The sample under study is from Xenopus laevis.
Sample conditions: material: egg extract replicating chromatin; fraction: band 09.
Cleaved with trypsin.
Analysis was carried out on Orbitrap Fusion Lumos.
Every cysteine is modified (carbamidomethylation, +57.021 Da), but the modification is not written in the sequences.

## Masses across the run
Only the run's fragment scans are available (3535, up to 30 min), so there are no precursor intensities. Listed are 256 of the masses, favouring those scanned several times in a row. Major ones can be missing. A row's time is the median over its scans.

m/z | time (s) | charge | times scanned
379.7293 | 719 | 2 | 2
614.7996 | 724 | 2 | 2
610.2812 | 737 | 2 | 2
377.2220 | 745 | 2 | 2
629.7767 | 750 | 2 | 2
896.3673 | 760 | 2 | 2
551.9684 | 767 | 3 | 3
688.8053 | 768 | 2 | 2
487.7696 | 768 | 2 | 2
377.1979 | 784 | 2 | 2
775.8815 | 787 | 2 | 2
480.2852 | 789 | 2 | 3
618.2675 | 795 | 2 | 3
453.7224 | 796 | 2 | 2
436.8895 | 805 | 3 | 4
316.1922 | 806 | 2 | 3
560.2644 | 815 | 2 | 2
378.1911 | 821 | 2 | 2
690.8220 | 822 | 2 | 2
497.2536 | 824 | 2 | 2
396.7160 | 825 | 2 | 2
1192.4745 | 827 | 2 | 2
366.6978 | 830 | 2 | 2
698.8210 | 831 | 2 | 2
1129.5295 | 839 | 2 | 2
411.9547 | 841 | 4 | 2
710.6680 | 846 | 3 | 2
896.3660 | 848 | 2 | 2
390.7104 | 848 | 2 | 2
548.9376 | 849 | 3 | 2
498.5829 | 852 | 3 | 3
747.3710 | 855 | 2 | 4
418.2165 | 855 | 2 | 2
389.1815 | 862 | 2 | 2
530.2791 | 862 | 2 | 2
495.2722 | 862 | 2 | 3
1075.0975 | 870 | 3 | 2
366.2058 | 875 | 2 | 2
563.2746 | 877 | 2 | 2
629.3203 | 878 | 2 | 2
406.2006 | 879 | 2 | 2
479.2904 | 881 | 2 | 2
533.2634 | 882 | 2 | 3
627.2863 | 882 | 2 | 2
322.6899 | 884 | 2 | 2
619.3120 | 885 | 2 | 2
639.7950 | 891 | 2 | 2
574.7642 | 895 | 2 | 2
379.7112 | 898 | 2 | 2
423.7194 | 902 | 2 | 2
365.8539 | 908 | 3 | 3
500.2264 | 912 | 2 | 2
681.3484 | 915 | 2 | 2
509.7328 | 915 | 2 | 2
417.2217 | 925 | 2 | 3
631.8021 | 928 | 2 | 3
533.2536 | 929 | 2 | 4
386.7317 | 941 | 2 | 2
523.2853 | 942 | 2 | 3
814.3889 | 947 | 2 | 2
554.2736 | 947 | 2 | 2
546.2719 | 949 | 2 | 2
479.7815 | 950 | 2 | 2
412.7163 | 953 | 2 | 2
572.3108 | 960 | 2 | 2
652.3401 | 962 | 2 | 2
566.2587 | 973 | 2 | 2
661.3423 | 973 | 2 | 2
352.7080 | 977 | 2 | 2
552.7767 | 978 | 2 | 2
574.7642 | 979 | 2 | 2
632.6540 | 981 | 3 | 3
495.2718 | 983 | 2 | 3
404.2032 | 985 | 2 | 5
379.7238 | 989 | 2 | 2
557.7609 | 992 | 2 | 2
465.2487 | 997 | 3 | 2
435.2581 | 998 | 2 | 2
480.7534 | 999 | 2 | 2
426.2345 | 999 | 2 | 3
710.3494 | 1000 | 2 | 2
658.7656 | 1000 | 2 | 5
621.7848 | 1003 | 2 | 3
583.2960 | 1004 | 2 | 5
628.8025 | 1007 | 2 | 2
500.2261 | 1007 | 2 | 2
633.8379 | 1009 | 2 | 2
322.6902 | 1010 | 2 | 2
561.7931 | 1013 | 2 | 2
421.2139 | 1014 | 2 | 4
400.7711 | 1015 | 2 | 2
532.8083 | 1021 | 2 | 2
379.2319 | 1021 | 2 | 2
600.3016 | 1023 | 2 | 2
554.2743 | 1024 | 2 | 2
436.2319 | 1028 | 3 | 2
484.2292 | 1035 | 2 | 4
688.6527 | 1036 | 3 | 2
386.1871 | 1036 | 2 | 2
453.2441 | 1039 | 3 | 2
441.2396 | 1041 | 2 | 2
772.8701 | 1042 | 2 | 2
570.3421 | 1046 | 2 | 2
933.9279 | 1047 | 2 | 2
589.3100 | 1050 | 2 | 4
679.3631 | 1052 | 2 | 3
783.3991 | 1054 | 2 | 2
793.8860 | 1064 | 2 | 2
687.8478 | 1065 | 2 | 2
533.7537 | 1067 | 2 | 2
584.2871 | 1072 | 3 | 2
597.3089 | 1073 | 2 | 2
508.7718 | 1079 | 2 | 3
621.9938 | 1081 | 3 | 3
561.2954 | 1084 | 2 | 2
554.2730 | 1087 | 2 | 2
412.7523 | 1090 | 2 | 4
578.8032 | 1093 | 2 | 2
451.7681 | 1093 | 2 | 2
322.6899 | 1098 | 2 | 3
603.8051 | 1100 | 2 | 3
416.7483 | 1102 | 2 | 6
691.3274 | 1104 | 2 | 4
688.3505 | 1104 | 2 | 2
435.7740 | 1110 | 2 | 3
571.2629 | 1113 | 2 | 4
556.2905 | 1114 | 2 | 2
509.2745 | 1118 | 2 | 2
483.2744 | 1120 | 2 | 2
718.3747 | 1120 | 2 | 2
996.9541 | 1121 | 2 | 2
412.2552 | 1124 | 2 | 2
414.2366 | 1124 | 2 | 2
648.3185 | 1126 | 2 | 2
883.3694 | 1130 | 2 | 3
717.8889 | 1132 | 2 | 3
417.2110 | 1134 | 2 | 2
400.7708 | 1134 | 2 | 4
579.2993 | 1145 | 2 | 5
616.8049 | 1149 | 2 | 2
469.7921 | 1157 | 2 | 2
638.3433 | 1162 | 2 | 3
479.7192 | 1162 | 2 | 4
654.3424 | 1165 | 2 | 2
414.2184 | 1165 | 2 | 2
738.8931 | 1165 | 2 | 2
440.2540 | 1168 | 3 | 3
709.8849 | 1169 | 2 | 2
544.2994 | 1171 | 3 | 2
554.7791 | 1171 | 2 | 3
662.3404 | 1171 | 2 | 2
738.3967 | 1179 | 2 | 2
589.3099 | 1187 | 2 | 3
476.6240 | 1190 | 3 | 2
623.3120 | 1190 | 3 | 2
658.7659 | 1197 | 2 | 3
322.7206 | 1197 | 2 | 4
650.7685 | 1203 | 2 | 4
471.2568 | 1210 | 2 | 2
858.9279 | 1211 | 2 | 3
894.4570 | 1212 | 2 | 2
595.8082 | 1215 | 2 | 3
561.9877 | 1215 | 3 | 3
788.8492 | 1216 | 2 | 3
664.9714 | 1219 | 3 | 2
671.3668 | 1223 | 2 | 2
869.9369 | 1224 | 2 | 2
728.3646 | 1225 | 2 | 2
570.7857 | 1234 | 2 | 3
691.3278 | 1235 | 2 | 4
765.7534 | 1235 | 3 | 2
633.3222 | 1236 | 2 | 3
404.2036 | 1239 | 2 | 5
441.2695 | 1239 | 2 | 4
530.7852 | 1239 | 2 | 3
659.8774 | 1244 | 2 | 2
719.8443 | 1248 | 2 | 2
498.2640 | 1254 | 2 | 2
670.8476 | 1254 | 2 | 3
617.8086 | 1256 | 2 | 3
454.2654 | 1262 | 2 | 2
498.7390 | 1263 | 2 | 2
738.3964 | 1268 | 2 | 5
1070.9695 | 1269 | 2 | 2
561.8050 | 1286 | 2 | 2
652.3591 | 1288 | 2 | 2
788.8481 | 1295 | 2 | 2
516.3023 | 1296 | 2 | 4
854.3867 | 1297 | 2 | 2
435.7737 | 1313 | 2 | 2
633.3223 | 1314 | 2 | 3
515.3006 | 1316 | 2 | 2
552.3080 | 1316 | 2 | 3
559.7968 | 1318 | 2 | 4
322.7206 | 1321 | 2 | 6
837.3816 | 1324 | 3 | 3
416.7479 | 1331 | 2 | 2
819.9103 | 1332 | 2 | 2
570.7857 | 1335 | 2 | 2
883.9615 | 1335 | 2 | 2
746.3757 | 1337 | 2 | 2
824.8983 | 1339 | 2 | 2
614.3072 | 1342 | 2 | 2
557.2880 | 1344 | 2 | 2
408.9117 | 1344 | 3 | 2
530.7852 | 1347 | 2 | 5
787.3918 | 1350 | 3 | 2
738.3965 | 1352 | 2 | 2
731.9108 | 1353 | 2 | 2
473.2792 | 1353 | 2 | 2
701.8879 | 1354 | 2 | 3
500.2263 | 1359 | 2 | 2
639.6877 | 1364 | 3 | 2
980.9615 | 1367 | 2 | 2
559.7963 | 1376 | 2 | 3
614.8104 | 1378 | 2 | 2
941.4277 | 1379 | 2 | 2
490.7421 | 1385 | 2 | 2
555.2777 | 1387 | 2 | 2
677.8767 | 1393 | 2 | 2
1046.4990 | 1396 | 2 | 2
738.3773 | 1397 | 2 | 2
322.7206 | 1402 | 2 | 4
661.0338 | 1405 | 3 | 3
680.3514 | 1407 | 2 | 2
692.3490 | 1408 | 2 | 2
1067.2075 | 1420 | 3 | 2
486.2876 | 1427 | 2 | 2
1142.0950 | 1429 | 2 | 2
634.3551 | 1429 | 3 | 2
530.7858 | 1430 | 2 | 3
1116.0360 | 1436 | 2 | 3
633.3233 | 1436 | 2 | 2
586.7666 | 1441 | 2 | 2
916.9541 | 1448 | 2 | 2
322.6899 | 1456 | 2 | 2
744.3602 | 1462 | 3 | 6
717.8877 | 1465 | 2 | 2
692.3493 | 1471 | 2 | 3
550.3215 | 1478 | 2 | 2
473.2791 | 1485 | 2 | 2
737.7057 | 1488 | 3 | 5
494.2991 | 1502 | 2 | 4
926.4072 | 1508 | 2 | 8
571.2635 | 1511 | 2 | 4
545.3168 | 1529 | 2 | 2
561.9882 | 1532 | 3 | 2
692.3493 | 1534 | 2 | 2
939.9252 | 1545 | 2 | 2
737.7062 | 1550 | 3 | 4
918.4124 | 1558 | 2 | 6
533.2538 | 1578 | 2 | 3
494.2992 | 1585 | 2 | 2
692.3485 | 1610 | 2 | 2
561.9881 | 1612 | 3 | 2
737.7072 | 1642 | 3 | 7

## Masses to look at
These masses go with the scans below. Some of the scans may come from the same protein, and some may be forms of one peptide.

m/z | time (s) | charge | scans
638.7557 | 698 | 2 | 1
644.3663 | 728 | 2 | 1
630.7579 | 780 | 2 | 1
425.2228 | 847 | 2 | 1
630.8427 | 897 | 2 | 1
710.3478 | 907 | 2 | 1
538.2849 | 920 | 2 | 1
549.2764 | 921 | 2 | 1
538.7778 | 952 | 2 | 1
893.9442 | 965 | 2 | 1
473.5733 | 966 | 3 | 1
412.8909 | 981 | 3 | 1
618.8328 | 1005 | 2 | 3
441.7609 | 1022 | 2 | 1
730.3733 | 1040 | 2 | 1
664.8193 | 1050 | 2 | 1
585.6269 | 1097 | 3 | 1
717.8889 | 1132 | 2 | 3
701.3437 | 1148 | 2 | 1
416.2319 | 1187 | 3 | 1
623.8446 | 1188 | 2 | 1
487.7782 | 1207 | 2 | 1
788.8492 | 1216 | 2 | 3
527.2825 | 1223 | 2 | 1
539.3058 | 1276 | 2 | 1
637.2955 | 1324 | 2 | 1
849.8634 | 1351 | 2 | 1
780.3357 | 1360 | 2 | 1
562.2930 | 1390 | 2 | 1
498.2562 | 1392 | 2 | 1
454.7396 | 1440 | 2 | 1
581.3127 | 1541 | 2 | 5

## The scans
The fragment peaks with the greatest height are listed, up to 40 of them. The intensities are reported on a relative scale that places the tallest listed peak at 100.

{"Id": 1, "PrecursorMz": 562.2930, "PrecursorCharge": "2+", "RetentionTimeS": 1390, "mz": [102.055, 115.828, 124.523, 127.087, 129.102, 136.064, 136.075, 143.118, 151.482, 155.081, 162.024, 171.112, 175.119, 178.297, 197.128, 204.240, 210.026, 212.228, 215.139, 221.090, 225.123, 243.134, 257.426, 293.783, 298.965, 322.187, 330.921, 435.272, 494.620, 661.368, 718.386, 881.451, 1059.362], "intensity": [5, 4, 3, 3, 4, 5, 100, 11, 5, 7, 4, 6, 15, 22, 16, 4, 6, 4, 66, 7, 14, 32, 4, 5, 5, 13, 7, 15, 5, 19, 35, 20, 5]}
Interpreted peaks: 175.119 (y1 +R); 322.187 (y2 +F); 435.272 (y3 +L); 661.368 (y5 +PE); 718.386 (y6 +G); 881.451 (y7 +Y); 243.134 (b2 +EL); 225.123 (b2-18); 102.055 (a1); 215.139 (a2); 127.087 (int(GP-28)); 155.081 (int(GP)); 221.090 (int(YG)); 136.075 (Imm-Y)
Proposed sequence: ELYGPELFR, confident, 99%
From: Replication factor C subunit 4 (rfc4.L, Q76LD2)

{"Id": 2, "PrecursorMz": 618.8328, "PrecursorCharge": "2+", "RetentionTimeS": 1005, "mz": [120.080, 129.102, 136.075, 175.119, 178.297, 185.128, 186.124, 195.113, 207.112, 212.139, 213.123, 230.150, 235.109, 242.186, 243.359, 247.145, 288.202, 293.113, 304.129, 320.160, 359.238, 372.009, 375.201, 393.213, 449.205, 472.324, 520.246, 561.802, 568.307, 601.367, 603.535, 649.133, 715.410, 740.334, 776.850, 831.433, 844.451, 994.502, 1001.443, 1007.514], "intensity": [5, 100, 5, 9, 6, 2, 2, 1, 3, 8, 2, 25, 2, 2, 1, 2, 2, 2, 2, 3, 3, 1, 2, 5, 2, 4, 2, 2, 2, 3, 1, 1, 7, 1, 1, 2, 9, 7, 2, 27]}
Interpreted peaks: 175.119 (y1 +R); 288.202 (y2 +L); 359.238 (y3 +A); 472.324 (y4 +L); 601.367 (y5 +E); 715.410 (y6 +N); 844.451 (y7 +E); 1007.514 (y8 +Y); 568.307 (y9^2+ +K); 230.150 (b2 +TK); 393.213 (b3 +Y); 212.139 (b2-18); 213.123 (b2-17); 375.201 (b3-18); 185.128 (int(LA)); 293.113 (int(YE)); 136.075 (Imm-Y)
Proposed sequence: TKYENELALR, confident, 99%
From: Keratin, type I cytoskeletal 19 (krt19.L, Q6IRP5) (or a close relative)

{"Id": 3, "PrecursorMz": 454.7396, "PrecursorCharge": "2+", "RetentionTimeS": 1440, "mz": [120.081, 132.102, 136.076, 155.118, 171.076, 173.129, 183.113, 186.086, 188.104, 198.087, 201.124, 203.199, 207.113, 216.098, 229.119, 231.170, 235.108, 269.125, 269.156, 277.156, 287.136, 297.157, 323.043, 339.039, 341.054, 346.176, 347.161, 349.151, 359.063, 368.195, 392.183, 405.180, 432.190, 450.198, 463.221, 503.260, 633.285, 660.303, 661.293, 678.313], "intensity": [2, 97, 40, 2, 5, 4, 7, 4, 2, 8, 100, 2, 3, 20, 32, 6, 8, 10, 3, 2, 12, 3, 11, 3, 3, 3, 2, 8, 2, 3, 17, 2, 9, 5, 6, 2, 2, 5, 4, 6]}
Interpreted peaks: no assignments
Proposed sequence: no confident match

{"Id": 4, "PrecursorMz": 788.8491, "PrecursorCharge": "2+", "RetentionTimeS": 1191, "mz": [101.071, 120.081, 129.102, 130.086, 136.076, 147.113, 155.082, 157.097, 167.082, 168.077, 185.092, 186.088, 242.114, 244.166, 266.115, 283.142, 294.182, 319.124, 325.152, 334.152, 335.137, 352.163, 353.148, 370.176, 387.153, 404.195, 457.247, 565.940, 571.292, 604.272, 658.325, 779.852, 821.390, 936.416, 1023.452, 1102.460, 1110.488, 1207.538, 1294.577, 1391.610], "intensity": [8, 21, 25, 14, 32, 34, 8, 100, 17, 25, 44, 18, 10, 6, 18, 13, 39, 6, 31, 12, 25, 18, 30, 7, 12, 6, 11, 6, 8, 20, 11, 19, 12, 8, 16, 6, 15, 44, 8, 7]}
Interpreted peaks: 147.113 (y1 +K); 294.182 (y2 +F); 457.247 (y3 +Y); 571.292 (y4 +N); 658.325 (y5 +S); 821.390 (y6 +Y); 936.416 (y7 +D); 1023.452 (y8 +S); 1110.488 (y9 +S); 1207.538 (y10 +P); 604.272 (y10^2+); 1294.577 (y11 +S); 1391.610 (y12 +P); 186.088 (b2 +QG); 283.142 (b3 +P); 370.176 (b4 +S); 129.102 (y1-18); 130.086 (y1-17); 168.077 (b2-18); 266.115 (b3-17); 352.163 (b4-18); 353.148 (b4-17); 1102.460 (b11-18); 101.071 (a1); 779.852 (precursor-18^2+); 155.082 (int(GP)); 157.097 (int(PS-28)); 167.082 (int(PS-18)); 185.092 (int(PS)); 242.114 (int(GPS)); 387.153 (int(PSSD)); 120.081 (Imm-F); 136.076 (Imm-Y)
Proposed sequence: QGPSPSSDYSNYFK, confident, 99%
From: Keratin, type I cytoskeletal 19 (krt19.L, Q6IRP5) (or a close relative)

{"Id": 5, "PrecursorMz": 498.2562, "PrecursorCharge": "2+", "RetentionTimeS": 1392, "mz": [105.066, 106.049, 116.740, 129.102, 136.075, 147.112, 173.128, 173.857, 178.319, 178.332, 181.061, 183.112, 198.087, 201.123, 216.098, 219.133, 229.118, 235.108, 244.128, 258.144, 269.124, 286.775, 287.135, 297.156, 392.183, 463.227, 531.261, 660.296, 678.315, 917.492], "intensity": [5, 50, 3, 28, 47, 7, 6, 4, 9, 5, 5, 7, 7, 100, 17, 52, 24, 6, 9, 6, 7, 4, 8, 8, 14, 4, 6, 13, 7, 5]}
Interpreted peaks: no assignments
Proposed sequence: no confident match

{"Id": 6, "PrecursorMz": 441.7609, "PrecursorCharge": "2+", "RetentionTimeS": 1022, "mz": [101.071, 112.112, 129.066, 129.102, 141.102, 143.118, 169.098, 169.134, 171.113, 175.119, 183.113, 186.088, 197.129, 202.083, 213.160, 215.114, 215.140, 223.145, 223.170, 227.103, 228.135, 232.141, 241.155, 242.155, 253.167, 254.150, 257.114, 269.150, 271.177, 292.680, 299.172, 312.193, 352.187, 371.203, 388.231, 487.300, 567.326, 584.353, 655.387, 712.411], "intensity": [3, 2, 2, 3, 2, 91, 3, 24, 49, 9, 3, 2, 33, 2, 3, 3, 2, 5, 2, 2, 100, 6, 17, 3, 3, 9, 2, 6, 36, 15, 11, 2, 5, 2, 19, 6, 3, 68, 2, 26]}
Interpreted peaks: 175.119 (y1 +R); 232.141 (y2 +G); 388.231 (y4 +GV); 487.300 (y5 +V); 584.353 (y6 +P); 292.680 (y6^2+); 655.387 (y7 +A); 712.411 (y8 +G); 171.113 (b2 +GL); 228.135 (b3 +G); 299.172 (b4 +A); 215.114 (y2-17); 371.203 (y4-17); 567.326 (y6-17); 143.118 (a2); 271.177 (a4); 101.071 (int(GA-28)); 129.066 (int(GA)); 141.102 (int(AP-28)); 169.098 (int(AP)); 169.134 (int(PV-28)); 197.129 (int(PV)); 254.150 (int(PVG))
Proposed sequence: GLGAPVGVGR, confident, 99%
From: Keratin, type I cytoskeletal 19 (krt19.L, Q6IRP5) (or a close relative)

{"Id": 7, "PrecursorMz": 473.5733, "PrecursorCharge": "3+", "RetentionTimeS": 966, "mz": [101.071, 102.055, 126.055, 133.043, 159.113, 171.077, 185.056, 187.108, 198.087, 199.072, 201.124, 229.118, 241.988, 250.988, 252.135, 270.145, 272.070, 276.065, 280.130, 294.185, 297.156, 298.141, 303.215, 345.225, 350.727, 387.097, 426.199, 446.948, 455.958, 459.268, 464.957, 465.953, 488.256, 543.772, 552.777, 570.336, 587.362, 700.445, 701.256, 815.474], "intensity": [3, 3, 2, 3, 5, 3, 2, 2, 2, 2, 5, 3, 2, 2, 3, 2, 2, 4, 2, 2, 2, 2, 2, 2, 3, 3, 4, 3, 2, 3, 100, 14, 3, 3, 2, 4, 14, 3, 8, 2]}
Interpreted peaks: 303.215 (y2 +RK); 587.362 (y5 +NGL); 294.185 (y5^2+); 700.445 (y6 +I); 350.727 (y6^2+); 815.474 (y7 +D); 488.256 (y8^2+ +C); 552.777 (y9^2+ +E); 570.336 (y5-17); 543.772 (y9-18^2+); 198.087 (b2-18); 199.072 (b2-17); 297.156 (b3-18); 298.141 (b3-17); 426.199 (b4-18); 701.256 (b6-18); 101.071 (a1); 102.055 (Imm-E); 133.043 (Imm-C(cam))
Proposed sequence: QSVECDINGLRK, confident, 99%
From: Keratin, type I cytoskeletal 19 (krt19.L, Q6IRP5) (or a close relative)

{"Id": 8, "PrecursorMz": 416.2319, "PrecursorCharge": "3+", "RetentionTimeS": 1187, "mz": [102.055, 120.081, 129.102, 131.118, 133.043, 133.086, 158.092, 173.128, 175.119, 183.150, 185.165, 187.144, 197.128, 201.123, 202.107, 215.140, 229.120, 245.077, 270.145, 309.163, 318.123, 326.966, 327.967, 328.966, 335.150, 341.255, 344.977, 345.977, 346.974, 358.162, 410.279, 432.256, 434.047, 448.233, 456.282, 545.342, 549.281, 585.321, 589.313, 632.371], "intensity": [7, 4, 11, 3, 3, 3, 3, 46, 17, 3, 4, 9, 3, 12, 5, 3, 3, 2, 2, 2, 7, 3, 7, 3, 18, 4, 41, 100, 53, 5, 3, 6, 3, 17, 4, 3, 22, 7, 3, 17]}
Interpreted peaks: 175.119 (y1 +R); 335.150 (y2 +C); 448.233 (y3 +L); 549.281 (y4 +T); 341.255 (b3 +KVL); 456.282 (b4 +D); 585.321 (b5 +E); 158.092 (y1-17); 318.123 (y2-17); 358.162 (int(LDE)); 102.055 (Imm-E); 133.043 (Imm-C(cam))
Proposed sequence: KVLDELTLCR, confident, 99%
From: Keratin, type I cytoskeletal 19 (krt19.L, Q6IRP5) (or a close relative)

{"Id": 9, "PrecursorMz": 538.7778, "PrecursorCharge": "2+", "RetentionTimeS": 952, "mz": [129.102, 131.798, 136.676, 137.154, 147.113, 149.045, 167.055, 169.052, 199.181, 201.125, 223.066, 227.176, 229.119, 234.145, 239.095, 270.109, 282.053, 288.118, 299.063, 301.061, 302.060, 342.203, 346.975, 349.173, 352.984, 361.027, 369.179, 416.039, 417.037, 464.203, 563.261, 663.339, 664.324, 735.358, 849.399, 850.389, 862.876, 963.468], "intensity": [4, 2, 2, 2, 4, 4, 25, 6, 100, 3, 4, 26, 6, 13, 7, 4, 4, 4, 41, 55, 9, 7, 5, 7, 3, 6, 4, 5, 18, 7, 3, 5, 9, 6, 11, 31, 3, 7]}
Interpreted peaks: 147.113 (y1 +K); 234.145 (y2 +S); 349.173 (y3 +N(deam)); 464.203 (y4 +D); 563.261 (y5 +V); 664.324 (y6 +T); 735.358 (y7 +A); 850.389 (y8 +D); 963.468 (y9 +L); 227.176 (b2 +IL); 342.203 (b3 +D); 129.102 (y1-18); 199.181 (a2); 201.125 (int(TV)); 229.119 (int(LD)); 270.109 (int(DAT-18)); 288.118 (int(DAT))
Proposed sequence: ILDATVDN(deam)SK, confident, 99%
From: Keratin, type I cytoskeletal 19 (krt19.L, Q6IRP5) (or a close relative)

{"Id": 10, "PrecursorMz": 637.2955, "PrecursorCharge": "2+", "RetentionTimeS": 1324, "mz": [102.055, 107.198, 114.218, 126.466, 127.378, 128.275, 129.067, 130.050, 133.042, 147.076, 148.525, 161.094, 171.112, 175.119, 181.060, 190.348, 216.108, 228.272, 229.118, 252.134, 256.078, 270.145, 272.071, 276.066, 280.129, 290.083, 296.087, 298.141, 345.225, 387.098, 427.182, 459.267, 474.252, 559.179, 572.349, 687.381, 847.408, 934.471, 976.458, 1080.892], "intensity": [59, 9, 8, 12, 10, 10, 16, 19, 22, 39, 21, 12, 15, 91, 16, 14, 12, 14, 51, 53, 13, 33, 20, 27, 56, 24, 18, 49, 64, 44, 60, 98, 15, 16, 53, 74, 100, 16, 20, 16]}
Interpreted peaks: 175.119 (y1 +R); 345.225 (y3 +GL); 459.267 (y4 +N); 572.349 (y5 +I); 687.381 (y6 +D); 847.408 (y7 +C); 976.458 (y8 +E); 298.141 (b3 +(pyro)-QSV); 427.182 (b4 +E); 181.060 (b2-18); 280.129 (b3-18); 270.145 (a3); 171.112 (int(GL)); 229.118 (int(VE)); 272.071 (int(EC-18)); 276.066 (int(CD)); 290.083 (int(EC)); 102.055 (Imm-E); 133.042 (Imm-C(cam))
Proposed sequence: (pyro)-QSVECDINGLR, confident, 99%
From: Keratin, type I cytoskeletal 19 (krt19.L, Q6IRP5) (or a close relative)

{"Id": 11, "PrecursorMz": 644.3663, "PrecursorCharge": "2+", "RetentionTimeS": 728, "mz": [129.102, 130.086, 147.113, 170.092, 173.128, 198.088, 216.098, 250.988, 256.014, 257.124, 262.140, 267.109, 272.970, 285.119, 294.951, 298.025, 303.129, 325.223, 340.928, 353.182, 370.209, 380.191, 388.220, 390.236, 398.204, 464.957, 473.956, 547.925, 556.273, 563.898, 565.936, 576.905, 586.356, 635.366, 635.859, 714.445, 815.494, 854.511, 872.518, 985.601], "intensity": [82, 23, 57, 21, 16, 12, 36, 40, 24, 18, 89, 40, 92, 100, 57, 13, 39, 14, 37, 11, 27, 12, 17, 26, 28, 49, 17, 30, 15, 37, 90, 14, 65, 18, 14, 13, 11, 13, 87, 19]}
Interpreted peaks: 147.113 (y1 +K); 262.140 (y2 +D); 390.236 (y3 +K); 586.356 (y5 +PV); 714.445 (y6 +K); 815.494 (y7 +T); 872.518 (y8 +G); 985.601 (y9 +I); 216.098 (b3 +GGT); 303.129 (b4 +S); 129.102 (y1-18); 130.086 (y1-17); 854.511 (y8-18); 198.088 (b3-18); 285.119 (b4-18); 398.204 (b5-18); 556.273 (b7-18); 635.366 (precursor-18^2+); 635.859 (precursor-17^2+); 325.223 (int(KPV))
Proposed sequence: GGTSIGTKPVKDK, confident, 99%
From: Replication factor C subunit 4 (rfc4.L, Q76LD2)

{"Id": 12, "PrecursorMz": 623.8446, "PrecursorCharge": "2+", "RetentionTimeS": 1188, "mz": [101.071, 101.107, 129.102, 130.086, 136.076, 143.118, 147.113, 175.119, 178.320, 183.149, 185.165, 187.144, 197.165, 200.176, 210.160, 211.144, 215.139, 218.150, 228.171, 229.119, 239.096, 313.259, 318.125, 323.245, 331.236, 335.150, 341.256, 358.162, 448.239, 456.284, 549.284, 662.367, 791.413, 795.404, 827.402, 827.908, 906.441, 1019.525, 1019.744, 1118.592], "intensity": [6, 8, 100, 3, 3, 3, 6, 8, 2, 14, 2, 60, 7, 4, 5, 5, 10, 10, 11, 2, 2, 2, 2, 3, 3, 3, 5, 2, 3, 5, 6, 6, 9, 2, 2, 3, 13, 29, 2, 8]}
Same neutral mass as scan 8, at another charge and at about the same time. Recurring here: scan 8's b3, b4, y1, y2, y3 and y4.
Interpreted peaks: 175.119 (y1 +R); 335.150 (y2 +C); 448.239 (y3 +L); 549.284 (y4 +T); 662.367 (y5 +L); 791.413 (y6 +E); 906.441 (y7 +D); 1019.525 (y8 +L); 1118.592 (y9 +V); 228.171 (b2 +KV); 341.256 (b3 +L); 456.284 (b4 +D); 318.125 (y2-17); 210.160 (b2-18); 211.144 (b2-17); 323.245 (b3-18); 101.107 (a1); 200.176 (a2); 313.259 (a3); 358.162 (int(LDE))
Proposed sequence: KVLDELTLCR, confident, 99%
From: Keratin, type I cytoskeletal 19 (krt19.L, Q6IRP5) (or a close relative)

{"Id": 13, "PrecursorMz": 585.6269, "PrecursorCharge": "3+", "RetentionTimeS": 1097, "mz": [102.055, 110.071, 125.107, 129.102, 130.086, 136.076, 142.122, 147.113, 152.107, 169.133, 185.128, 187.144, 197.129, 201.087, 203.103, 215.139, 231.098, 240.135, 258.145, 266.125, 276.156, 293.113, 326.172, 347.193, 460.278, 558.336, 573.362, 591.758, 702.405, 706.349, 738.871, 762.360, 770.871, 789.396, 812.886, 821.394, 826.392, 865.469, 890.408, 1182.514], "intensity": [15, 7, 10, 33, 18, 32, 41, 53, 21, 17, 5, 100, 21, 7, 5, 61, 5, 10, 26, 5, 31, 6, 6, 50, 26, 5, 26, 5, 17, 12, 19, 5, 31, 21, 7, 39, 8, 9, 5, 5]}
Interpreted peaks: 147.113 (y1 +K); 276.156 (y2 +E); 347.193 (y3 +A); 460.278 (y4 +L); 573.362 (y5 +L); 702.405 (y6 +E); 865.469 (y7 +Y); 706.349 (y11^2+); 770.871 (y12^2+ +E); 821.394 (y13^2+ +T); 215.139 (b2 +LT); 890.408 (b7); 1182.514 (b9 +YE); 591.758 (b9^2+); 129.102 (y1-18); 130.086 (y1-17); 258.145 (y2-18); 738.871 (y12-64^2+); 762.360 (y12-17^2+); 789.396 (y13-64^2+); 812.886 (y13-17^2+); 197.129 (b2-18); 326.172 (b3-18); 187.144 (a2); 185.128 (int(LA)); 201.087 (int(AE)); 203.103 (int(TE-28)); 231.098 (int(TE)); 293.113 (int(YE)); 102.055 (Imm-E); 136.076 (Imm-Y)
Proposed sequence: LTEM(ox)RDQYELLAEK, confident, 99%
From: Keratin, type I cytoskeletal 19 (krt19.L, Q6IRP5) (or a close relative)

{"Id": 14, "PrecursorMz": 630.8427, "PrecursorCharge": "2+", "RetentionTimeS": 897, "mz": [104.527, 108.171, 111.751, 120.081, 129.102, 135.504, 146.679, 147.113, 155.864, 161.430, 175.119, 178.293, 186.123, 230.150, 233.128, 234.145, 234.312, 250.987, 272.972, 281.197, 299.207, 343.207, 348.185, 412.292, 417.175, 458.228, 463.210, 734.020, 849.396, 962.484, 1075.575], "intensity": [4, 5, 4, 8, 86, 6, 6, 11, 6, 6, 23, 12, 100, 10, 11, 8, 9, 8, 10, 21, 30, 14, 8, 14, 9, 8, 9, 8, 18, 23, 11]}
Interpreted peaks: 147.113 (y1 +K); 234.145 (y2 +S); 348.185 (y3 +N); 463.210 (y4 +D); 849.396 (y8); 962.484 (y9 +L); 1075.575 (y10 +I); 186.123 (b2 +GK); 299.207 (b3 +I); 412.292 (b4 +L); 129.102 (y1-18); 281.197 (b3-18)
Proposed sequence: GKILDATVDNSK, confident, 99%
From: Keratin, type I cytoskeletal 19 (krt19.L, Q6IRP5) (or a close relative)

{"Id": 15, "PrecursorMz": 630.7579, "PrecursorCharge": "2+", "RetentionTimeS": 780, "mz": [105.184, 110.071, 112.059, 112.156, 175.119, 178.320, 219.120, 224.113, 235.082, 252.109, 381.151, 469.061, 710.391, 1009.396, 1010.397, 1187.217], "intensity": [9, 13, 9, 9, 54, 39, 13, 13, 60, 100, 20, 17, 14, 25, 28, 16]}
Interpreted peaks: 175.119 (y1 +R); 1009.396 (y8); 252.109 (b2 +NH); 381.151 (b3 +E); 235.082 (b2-17); 224.113 (a2); 110.071 (Imm-H); 1010.397 (y8 isotope)
Proposed sequence: NHEEEMNAMR, probable, 90%
From: Keratin, type I cytoskeletal 19 (krt19.L, Q6IRP5) (or a close relative)

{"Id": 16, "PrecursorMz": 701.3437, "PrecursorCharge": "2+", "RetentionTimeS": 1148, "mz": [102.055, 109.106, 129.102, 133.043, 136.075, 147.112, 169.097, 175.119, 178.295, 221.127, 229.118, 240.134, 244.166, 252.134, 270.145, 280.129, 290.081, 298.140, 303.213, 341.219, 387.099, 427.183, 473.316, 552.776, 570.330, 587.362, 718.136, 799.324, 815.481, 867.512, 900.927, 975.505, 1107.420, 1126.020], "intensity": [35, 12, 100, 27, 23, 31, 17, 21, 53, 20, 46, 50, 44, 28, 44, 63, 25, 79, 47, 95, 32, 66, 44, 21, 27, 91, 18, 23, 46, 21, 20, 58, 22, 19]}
Compared with scan 7, the neutral mass is about 17.03 Da lighter. The peaks in common include scan 7's y2, y5, y7 and y9^2+.
Interpreted peaks: 147.112 (y1 +K); 303.213 (y2 +R); 473.316 (y4 +GL); 587.362 (y5 +N); 815.481 (y7 +DI); 975.505 (y8 +C); 552.776 (y9^2+ +E); 298.140 (b3 +(pyro)-QSV); 427.183 (b4 +E); 129.102 (y1-18); 570.330 (y5-17); 280.129 (b3-18); 270.145 (a3); 229.118 (int(VE)); 290.081 (int(EC)); 102.055 (Imm-E); 133.043 (Imm-C(cam))
Proposed sequence: (pyro)-QSVECDINGLRK, confident, 99%
From: Keratin, type I cytoskeletal 19 (krt19.L, Q6IRP5) (or a close relative)

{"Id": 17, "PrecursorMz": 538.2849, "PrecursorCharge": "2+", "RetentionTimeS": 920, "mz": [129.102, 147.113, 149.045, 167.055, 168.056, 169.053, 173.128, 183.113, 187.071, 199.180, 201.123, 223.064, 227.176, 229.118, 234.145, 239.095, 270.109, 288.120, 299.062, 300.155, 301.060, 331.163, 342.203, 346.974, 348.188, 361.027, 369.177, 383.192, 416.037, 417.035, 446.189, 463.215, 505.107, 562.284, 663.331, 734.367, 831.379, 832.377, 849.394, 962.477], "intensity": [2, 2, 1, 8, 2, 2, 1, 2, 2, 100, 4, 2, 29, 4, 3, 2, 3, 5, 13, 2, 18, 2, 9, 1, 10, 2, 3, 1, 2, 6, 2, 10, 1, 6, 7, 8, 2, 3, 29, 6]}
Relative to scan 9, this peptide measures about 0.99 Da lighter. The peaks in common include that scan's b2, b3, y1 and y2. Shifted by that mass: scan 9's y3 to 348.188, y4 to 463.215, y5 to 562.284, y6 to 663.331, y7 to 734.367.
Interpreted peaks: 147.113 (y1 +K); 234.145 (y2 +S); 348.188 (y3 +N); 463.215 (y4 +D); 562.284 (y5 +V); 663.331 (y6 +T); 734.367 (y7 +A); 849.394 (y8 +D); 962.477 (y9 +L); 227.176 (b2 +IL); 342.203 (b3 +D); 129.102 (y1-18); 331.163 (y3-17); 446.189 (y4-17); 831.379 (y8-18); 199.180 (a2); 173.128 (int(TV-28)); 183.113 (int(TV-18)); 187.071 (int(DA)); 201.123 (int(TV)); 229.118 (int(LD)); 270.109 (int(DAT-18)); 288.120 (int(DAT)); 300.155 (int(LDA))
Proposed sequence: ILDATVDNSK, confident, 99%
From: Keratin, type I cytoskeletal 19 (krt19.L, Q6IRP5) (or a close relative)

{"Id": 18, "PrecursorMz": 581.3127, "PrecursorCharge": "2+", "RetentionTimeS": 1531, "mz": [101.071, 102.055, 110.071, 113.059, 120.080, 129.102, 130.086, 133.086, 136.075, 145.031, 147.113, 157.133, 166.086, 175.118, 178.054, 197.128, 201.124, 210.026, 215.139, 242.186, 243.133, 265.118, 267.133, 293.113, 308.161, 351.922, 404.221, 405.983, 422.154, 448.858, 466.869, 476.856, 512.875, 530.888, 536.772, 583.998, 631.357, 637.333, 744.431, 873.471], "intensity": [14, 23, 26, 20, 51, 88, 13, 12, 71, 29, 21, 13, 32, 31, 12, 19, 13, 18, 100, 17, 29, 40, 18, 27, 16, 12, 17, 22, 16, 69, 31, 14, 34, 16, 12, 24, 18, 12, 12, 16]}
Interpreted peaks: no assignments
Proposed sequence: no confident match

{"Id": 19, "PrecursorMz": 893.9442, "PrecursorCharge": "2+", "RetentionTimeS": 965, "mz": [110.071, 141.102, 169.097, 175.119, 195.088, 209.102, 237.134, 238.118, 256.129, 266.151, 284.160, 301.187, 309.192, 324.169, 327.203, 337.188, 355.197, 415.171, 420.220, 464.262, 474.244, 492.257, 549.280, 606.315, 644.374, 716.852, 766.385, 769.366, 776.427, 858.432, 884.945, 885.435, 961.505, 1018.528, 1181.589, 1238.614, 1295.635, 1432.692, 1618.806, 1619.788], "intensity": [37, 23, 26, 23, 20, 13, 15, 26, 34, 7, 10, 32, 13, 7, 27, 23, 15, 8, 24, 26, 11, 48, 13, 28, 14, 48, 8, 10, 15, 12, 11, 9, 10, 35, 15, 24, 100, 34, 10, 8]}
Interpreted peaks: 175.119 (y1 +R); 420.220 (y4 +SSA); 606.315 (y6 +SV); 776.427 (y8 +GI); 961.505 (y10 +GQ); 1018.528 (y11 +G); 1238.614 (y13 +GY); 1295.635 (y14 +G); 1432.692 (y15 +H); 716.852 (y15^2+); 766.385 (y16^2+ +V); 1618.806 (y17 +S); 858.432 (y18^2+ +P); 169.097 (b2 +AP); 256.129 (b3 +S); 355.197 (b4 +V); 492.257 (b5 +H); 549.280 (b6 +G); 769.366 (b8 +GY); 238.118 (b3-18); 337.188 (b4-18); 474.244 (b5-18); 141.102 (a2); 327.203 (a4); 464.262 (a5); 884.945 (precursor-18^2+); 885.435 (precursor-17^2+); 195.088 (int(HG)); 237.134 (int(VH)); 266.151 (int(PSV-18)); 284.160 (int(PSV)); 324.169 (int(SVH)); 415.171 (int(HGGY)); 110.071 (Imm-H)
Proposed sequence: APSVHGGYGGQGISVSSAR, confident, 99%
From: Keratin, type I cytoskeletal 19 (krt19.L, Q6IRP5) (or a close relative)

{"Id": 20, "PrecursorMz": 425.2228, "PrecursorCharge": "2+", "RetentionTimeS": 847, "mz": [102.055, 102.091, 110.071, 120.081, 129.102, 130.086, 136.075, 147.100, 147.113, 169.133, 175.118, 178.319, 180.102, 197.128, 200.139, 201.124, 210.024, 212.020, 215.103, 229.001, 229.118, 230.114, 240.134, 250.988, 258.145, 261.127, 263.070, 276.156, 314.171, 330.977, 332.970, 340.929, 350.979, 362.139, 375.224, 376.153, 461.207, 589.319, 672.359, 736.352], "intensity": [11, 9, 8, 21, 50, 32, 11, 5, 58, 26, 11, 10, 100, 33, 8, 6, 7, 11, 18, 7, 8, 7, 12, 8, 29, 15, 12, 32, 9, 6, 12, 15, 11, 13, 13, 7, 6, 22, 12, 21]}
Interpreted peaks: 147.113 (y1 +K); 276.156 (y2 +E); 375.224 (y3 +V); 589.319 (y5 +DV); 736.352 (y6 +M(ox)); 261.127 (b2 +LM(ox)); 376.153 (b3 +D); 129.102 (y1-18); 130.086 (y1-17); 258.145 (y2-18); 672.359 (y6-64); 197.128 (b2-64); 314.171 (int(DVV)); 362.139 (int(M(ox)DV)); 461.207 (int(M(ox)DVV)); 102.055 (Imm-E)
Proposed sequence: LM(ox)DVVEK, confident, 99%
From: Replication factor C subunit 2 (XELAEV_18012800mg, A0A974HZ04)

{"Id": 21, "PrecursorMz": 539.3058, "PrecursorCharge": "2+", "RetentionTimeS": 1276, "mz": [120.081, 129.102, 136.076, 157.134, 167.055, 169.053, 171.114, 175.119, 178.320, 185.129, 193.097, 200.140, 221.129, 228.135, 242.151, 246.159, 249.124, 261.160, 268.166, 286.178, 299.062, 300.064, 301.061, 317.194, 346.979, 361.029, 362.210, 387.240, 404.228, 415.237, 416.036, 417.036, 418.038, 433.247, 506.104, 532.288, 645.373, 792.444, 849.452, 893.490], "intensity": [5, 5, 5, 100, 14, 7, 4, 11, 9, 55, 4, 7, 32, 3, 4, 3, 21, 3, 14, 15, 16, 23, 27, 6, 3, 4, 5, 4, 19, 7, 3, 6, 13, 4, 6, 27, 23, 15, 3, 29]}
Interpreted peaks: 175.119 (y1 +R); 246.159 (y2 +A); 317.194 (y3 +A); 404.228 (y4 +S); 532.288 (y5 +Q); 645.373 (y6 +L); 792.444 (y7 +F); 893.490 (y8 +T); 185.129 (b2 +AI); 286.178 (b3 +T); 433.247 (b4 +F); 268.166 (b3-18); 415.237 (b4-18); 157.134 (a2); 221.129 (int(TF-28)); 242.151 (int(LQ)); 249.124 (int(TF)); 261.160 (int(FL)); 362.210 (int(ITF)); 120.081 (Imm-F)
Proposed sequence: AITFLQSAAR, confident, 99%
From: Replication factor C subunit 4 (rfc4.L, Q76LD2)

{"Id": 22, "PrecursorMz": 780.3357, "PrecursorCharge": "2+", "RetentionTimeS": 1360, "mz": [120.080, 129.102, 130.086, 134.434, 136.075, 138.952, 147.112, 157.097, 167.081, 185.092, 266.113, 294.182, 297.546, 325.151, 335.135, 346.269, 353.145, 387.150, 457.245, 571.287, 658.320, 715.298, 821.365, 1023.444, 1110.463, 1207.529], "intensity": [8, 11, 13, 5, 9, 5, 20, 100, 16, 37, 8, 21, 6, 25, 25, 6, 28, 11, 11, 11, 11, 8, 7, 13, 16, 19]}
Compared with scan 4, the neutral mass is about 17.03 Da lighter. Recurring here: that scan's y1, y2, y3, y4, y5, y8 and y10. Shifted by that mass: scan 4's b3 to 266.113, b4 to 353.145.
Interpreted peaks: 147.112 (y1 +K); 294.182 (y2 +F); 457.245 (y3 +Y); 571.287 (y4 +N); 658.320 (y5 +S); 1023.444 (y8 +SDY); 1207.529 (y10 +PS); 266.113 (b3 +(pyro)-QGP); 353.145 (b4 +S); 129.102 (y1-18); 130.086 (y1-17); 335.135 (b4-18); 325.151 (a4); 157.097 (int(PS-28)); 167.081 (int(PS-18)); 185.092 (int(PS)); 387.150 (int(PSSD)); 120.080 (Imm-F); 136.075 (Imm-Y)
Proposed sequence: (pyro)-QGPSPSSDYSNYFK, confident, 99%
From: Keratin, type I cytoskeletal 19 (krt19.L, Q6IRP5) (or a close relative)

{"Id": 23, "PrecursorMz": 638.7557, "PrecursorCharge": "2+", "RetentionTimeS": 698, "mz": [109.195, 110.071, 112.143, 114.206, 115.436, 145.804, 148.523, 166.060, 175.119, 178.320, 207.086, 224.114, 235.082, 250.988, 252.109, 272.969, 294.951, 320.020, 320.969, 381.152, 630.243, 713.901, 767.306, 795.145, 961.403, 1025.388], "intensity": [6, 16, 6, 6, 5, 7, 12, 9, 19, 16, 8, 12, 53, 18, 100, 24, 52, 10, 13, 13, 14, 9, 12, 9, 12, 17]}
Interpreted peaks: 175.119 (y1 +R); 252.109 (b2 +NH); 381.152 (b3 +E); 961.403 (y8-64); 235.082 (b2-17); 224.114 (a2); 630.243 (precursor-17^2+); 110.071 (Imm-H)
Proposed sequence: NHEEEM(ox)NAMR, possible, 45%; alternatively NHEEEMNAM(ox)R, possible, 40%
Same sequence; the site is what is uncertain.
From: Keratin, type I cytoskeletal 19 (krt19.L, Q6IRP5) (or a close relative)

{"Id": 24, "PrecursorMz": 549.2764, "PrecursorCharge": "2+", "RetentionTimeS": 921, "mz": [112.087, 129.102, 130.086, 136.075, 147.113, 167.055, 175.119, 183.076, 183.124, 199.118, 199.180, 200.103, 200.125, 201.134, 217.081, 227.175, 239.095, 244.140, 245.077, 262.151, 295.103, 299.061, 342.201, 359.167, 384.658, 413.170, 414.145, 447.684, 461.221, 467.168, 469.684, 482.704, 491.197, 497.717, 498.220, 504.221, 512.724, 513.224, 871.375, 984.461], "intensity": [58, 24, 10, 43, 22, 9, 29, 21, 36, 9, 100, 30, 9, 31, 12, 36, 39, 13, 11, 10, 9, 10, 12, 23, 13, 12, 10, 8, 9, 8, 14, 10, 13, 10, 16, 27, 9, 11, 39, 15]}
Interpreted peaks: 147.113 (y1 +K); 871.375 (y8); 984.461 (y9 +L); 227.175 (b2 +IL); 342.201 (b3 +D); 129.102 (y1-18); 130.086 (y1-17); 199.180 (a2)
Proposed sequence: ILDATVDNSK and a sodium ion in place of a proton (+21.982 Da), position not fixed by the fragments, possible, 40%
From: Keratin, type I cytoskeletal 19 (krt19.L, Q6IRP5) (or a close relative), if the peptide is right

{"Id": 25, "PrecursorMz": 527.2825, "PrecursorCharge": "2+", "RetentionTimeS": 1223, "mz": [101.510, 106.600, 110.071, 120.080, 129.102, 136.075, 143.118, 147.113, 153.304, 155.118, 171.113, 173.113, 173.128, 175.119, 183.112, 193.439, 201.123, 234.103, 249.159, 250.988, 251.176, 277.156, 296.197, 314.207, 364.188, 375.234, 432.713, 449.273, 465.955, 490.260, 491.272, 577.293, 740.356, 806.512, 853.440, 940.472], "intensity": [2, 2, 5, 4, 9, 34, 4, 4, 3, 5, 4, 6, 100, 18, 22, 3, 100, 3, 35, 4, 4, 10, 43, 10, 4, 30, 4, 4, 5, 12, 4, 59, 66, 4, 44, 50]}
Interpreted peaks: 175.119 (y1 +R); 375.234 (y3 +SL); 490.260 (y4 +D); 577.293 (y5 +S); 740.356 (y6 +Y); 853.440 (y7 +L); 940.472 (y8 +S); 201.123 (b2 +IS); 314.207 (b3 +L); 183.112 (b2-18); 296.197 (b3-18); 173.128 (a2); 249.159 (int(LY-28)); 277.156 (int(LY)); 364.188 (int(SLY)); 136.075 (Imm-Y)
Proposed sequence: ISLYSDSLR, confident, 99%
From: Uroplakin-2-like (LOC108696751, A0A8J0TBU3)

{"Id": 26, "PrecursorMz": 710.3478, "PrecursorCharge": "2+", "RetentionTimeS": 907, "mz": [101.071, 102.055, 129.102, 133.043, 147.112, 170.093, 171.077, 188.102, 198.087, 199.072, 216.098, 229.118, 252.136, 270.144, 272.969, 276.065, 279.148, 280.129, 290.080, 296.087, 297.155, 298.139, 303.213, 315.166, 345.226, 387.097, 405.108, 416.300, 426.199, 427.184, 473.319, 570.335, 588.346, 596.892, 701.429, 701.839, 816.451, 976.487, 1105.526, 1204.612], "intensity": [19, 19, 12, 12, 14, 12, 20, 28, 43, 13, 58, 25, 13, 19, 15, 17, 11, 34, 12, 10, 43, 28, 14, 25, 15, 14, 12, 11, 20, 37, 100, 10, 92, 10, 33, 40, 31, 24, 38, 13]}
Against scan 7, the neutral mass is about 0.98 Da heavier. Recurring here: scan 7's y2. Shifted by that mass: scan 7's y5 to 588.346, y6 to 701.429, y7 to 816.451.
Interpreted peaks: 147.112 (y1 +K); 303.213 (y2 +R); 416.300 (y3 +L); 473.319 (y4 +G); 588.346 (y5 +N(deam)); 701.429 (y6 +I); 816.451 (y7 +D); 976.487 (y8 +C); 1105.526 (y9 +E); 216.098 (b2 +QS); 315.166 (b3 +V); 129.102 (y1-18); 198.087 (b2-18); 199.072 (b2-17); 297.155 (b3-18); 298.139 (b3-17); 426.199 (b4-18); 427.184 (b4-17); 101.071 (a1); 188.102 (a2); 701.839 (precursor-17^2+); 229.118 (int(VE)); 276.065 (int(CD)); 290.080 (int(EC)); 387.097 (int(ECD-18)); 405.108 (int(ECD)); 102.055 (Imm-E); 133.043 (Imm-C(cam))
Proposed sequence: QSVECDIN(deam)GLRK, confident, 99%
From: Keratin, type I cytoskeletal 19 (krt19.L, Q6IRP5) (or a close relative)

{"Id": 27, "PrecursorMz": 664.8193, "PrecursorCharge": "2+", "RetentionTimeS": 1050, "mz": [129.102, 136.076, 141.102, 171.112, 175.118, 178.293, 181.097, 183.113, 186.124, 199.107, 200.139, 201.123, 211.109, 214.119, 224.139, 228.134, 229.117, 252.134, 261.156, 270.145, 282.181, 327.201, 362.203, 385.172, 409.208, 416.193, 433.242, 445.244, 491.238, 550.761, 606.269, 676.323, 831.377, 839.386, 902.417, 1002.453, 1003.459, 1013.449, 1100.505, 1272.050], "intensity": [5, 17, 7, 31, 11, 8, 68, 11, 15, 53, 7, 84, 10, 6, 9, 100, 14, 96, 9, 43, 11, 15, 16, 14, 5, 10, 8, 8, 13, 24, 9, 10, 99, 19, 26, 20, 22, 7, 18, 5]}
Interpreted peaks: 175.118 (y1 +R); 491.238 (y4 +MNA); 606.269 (y5 +D); 831.377 (y7 +PQ); 416.193 (y7^2+); 902.417 (y8 +A); 1003.459 (y9 +T); 1100.505 (y10 +P); 550.761 (y10^2+); 229.117 (b2 +DI); 211.109 (b2-18); 409.208 (b4-18); 201.123 (a2); 252.134 (int(PTA-18)); 270.145 (int(PTA))
Proposed sequence: DIPTAPQDMNAR, confident, 99%
From: Uroplakin-2-like (LOC108696751, A0A8J0TBU3)

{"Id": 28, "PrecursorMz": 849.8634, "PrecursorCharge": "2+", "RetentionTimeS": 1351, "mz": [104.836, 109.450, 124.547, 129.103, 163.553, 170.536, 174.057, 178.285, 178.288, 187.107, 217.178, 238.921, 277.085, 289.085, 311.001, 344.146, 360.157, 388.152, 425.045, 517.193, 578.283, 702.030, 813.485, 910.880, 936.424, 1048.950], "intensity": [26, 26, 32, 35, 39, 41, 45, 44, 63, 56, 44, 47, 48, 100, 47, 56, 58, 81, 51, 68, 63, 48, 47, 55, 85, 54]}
Interpreted peaks: 578.283 (y6); 936.424 (y10); 174.057 (b1 +(ac)-M); 289.085 (b2 +D); 388.152 (b3 +V); 517.193 (b4 +E); 129.103 (y1-18); 360.157 (a3); 344.146 (int(DVE))
Proposed sequence: (ac)-MDVEM(ox)VESAAGESGTK, probable, 90%
From: Replication factor C subunit 2 (XELAEV_18012800mg, A0A974HZ04)

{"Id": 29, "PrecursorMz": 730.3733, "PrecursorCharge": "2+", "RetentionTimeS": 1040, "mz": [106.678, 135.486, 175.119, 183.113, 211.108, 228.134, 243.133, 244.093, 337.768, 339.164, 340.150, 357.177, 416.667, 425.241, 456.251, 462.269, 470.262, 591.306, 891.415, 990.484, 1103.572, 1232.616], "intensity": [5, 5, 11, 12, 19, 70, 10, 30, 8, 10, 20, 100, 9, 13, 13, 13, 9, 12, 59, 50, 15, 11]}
Interpreted peaks: 175.119 (y1 +R); 462.269 (y4 +TVS); 591.306 (y5 +E); 891.415 (y8 +GNE); 990.484 (y9 +V); 1103.572 (y10 +I); 1232.616 (y11 +E); 228.134 (b2 +LN); 357.177 (b3 +E); 470.262 (b4 +I); 211.108 (b2-17); 339.164 (b3-18); 340.150 (b3-17); 243.133 (int(EI)); 244.093 (int(NE))
Proposed sequence: LNEIVGNEETVSR, confident, 99%
From: Replication factor C subunit 2 (XELAEV_18012800mg, A0A974HZ04)

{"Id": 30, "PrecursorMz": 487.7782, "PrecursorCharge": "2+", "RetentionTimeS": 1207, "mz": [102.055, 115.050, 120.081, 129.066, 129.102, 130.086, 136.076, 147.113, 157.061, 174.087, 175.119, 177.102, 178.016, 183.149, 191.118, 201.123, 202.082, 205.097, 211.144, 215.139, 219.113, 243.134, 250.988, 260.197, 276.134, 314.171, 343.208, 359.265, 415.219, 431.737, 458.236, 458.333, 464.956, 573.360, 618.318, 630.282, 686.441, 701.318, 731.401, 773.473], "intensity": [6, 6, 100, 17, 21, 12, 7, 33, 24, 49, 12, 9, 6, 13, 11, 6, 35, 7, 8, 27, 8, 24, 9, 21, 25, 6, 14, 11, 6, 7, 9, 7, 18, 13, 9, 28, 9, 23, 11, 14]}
Interpreted peaks: 147.113 (y1 +K); 260.197 (y2 +L); 359.265 (y3 +V); 458.333 (y4 +V); 573.360 (y5 +D); 686.441 (y6 +L); 773.473 (y7 +S); 202.082 (b2 +NS); 129.102 (y1-18); 130.086 (y1-17); 174.087 (a2); 314.171 (int(DVV)); 415.219 (int(SLDV))
Proposed sequence: NSSLDVVLK, confident, 99%
From: Albumin-like (LOC121403141, A0A1L8HVA3)

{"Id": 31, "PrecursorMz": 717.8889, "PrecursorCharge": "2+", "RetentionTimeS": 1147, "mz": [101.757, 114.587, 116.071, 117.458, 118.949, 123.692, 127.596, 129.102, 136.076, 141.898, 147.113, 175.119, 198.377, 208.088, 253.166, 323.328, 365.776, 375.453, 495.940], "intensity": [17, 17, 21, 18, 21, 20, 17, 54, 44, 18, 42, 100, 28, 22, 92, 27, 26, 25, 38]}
Interpreted peaks: no assignments
Proposed sequence: unassigned

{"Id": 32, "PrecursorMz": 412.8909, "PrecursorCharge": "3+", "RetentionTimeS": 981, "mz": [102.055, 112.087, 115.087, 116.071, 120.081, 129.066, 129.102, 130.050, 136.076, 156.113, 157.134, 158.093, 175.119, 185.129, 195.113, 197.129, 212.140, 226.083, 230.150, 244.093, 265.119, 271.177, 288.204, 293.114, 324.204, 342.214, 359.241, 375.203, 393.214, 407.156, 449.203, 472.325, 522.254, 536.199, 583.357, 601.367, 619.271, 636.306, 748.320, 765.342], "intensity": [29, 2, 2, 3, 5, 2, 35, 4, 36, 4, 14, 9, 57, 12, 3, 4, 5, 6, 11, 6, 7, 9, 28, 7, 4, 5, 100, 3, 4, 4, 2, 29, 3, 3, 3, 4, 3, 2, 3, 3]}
The same neutral mass as scan 2, at another charge and at about the same time. The peaks in common include that scan's b2, b3, y1, y2, y3, y4 and y5.
Interpreted peaks: 175.119 (y1 +R); 288.204 (y2 +L); 359.241 (y3 +A); 472.325 (y4 +L); 601.367 (y5 +E); 230.150 (b2 +TK); 393.214 (b3 +Y); 522.254 (b4 +E); 636.306 (b5 +N); 765.342 (b6 +E); 158.093 (y1-17); 271.177 (y2-17); 342.214 (y3-17); 583.357 (y5-18); 212.140 (b2-18); 375.203 (b3-18); 619.271 (b5-17); 748.320 (b6-17); 157.134 (int(LA-28)); 185.129 (int(LA)); 226.083 (int(EN-18)); 244.093 (int(EN)); 265.119 (int(YE-28)); 293.114 (int(YE)); 407.156 (int(YEN)); 536.199 (int(YENE)); 102.055 (Imm-E); 112.087 (Imm-R-17); 136.076 (Imm-Y)
Proposed sequence: TKYENELALR, confident, 98%
From: Keratin, type I cytoskeletal 19 (krt19.L, Q6IRP5) (or a close relative)

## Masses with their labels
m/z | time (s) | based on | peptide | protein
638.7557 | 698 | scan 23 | NHEEEM(ox)NAMR (site uncertain) | krt19.L (or a close relative)
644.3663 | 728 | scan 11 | GGTSIGTKPVKDK | rfc4.L
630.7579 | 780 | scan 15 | NHEEEMNAMR | krt19.L (or a close relative)
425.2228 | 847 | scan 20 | LM(ox)DVVEK | Replication factor C subunit 2 (A0A974HZ04)
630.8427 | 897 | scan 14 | GKILDATVDNSK | krt19.L (or a close relative)
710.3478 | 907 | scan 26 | QSVECDIN(deam)GLRK | krt19.L (or a close relative)
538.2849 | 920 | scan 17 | ILDATVDNSK | krt19.L (or a close relative)
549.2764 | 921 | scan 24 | ILDATVDNSK + a sodium ion in place of a proton (+21.982 Da) (site open) (only a guess) | krt19.L (or a close relative), if the peptide is right
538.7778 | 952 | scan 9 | ILDATVDN(deam)SK | krt19.L (or a close relative)
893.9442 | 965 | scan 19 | APSVHGGYGGQGISVSSAR | krt19.L (or a close relative)
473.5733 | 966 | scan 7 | QSVECDINGLRK | krt19.L (or a close relative)
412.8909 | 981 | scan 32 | TKYENELALR | krt19.L (or a close relative)
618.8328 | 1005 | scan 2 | TKYENELALR | krt19.L (or a close relative)
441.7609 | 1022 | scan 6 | GLGAPVGVGR | krt19.L (or a close relative)
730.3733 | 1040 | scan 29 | LNEIVGNEETVSR | Replication factor C subunit 2 (A0A974HZ04)
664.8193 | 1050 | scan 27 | DIPTAPQDMNAR | Uroplakin-2-like (A0A8J0TBU3)
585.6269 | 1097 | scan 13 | LTEM(ox)RDQYELLAEK | krt19.L (or a close relative)
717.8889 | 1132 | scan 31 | unlabelled | -
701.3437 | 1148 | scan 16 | (pyro)-QSVECDINGLRK | krt19.L (or a close relative)
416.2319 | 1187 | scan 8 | KVLDELTLCR | krt19.L (or a close relative)
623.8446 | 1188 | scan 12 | KVLDELTLCR | krt19.L (or a close relative)
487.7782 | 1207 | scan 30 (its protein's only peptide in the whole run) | NSSLDVVLK | Albumin-like (A0A1L8HVA3) (rests on one peptide)
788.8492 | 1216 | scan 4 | QGPSPSSDYSNYFK | krt19.L (or a close relative)
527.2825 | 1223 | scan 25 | ISLYSDSLR | Uroplakin-2-like (A0A8J0TBU3)
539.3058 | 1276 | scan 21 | AITFLQSAAR | rfc4.L
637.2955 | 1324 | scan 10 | (pyro)-QSVECDINGLR | krt19.L (or a close relative)
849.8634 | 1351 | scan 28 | (ac)-MDVEM(ox)VESAAGESGTK | Replication factor C subunit 2 (A0A974HZ04)
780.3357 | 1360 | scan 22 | (pyro)-QGPSPSSDYSNYFK | krt19.L (or a close relative)
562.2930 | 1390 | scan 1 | ELYGPELFR | rfc4.L
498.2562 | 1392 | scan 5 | unlabelled | -
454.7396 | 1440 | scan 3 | unlabelled | -
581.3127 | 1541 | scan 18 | unlabelled | -

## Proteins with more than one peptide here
- Scans 1, 11 and 21: 3 peptides of Replication factor C subunit 4 (rfc4.L, Q76LD2). These scans cover residues 7-19, 93-101 and 240-249 of its 363 residues.
- Scans 2, 4, 6, 7, 8, 9, 10, 12, 13, 14, 15, 16, 17, 19, 22, 23, 26 and 32: 11 peptides of Keratin, type I cytoskeletal 19 (krt19.L, Q6IRP5). These scans cover residues 17-26, 31-49, 143-156, 163-174, 191-221, 241-250 and 273-286 of its 412 residues. Scan 24 may belong here too.
- Scans 20, 28 and 29: 3 peptides of Replication factor C subunit 2 (XELAEV_18012800mg, A0A974HZ04). These scans cover residues 12-27, 53-65 and 208-214 of its 359 residues.
- Scans 25 and 27: 2 peptides of Uroplakin-2-like (LOC108696751, A0A8J0TBU3). These scans cover residues 30-38 and 161-172 of its 207 residues.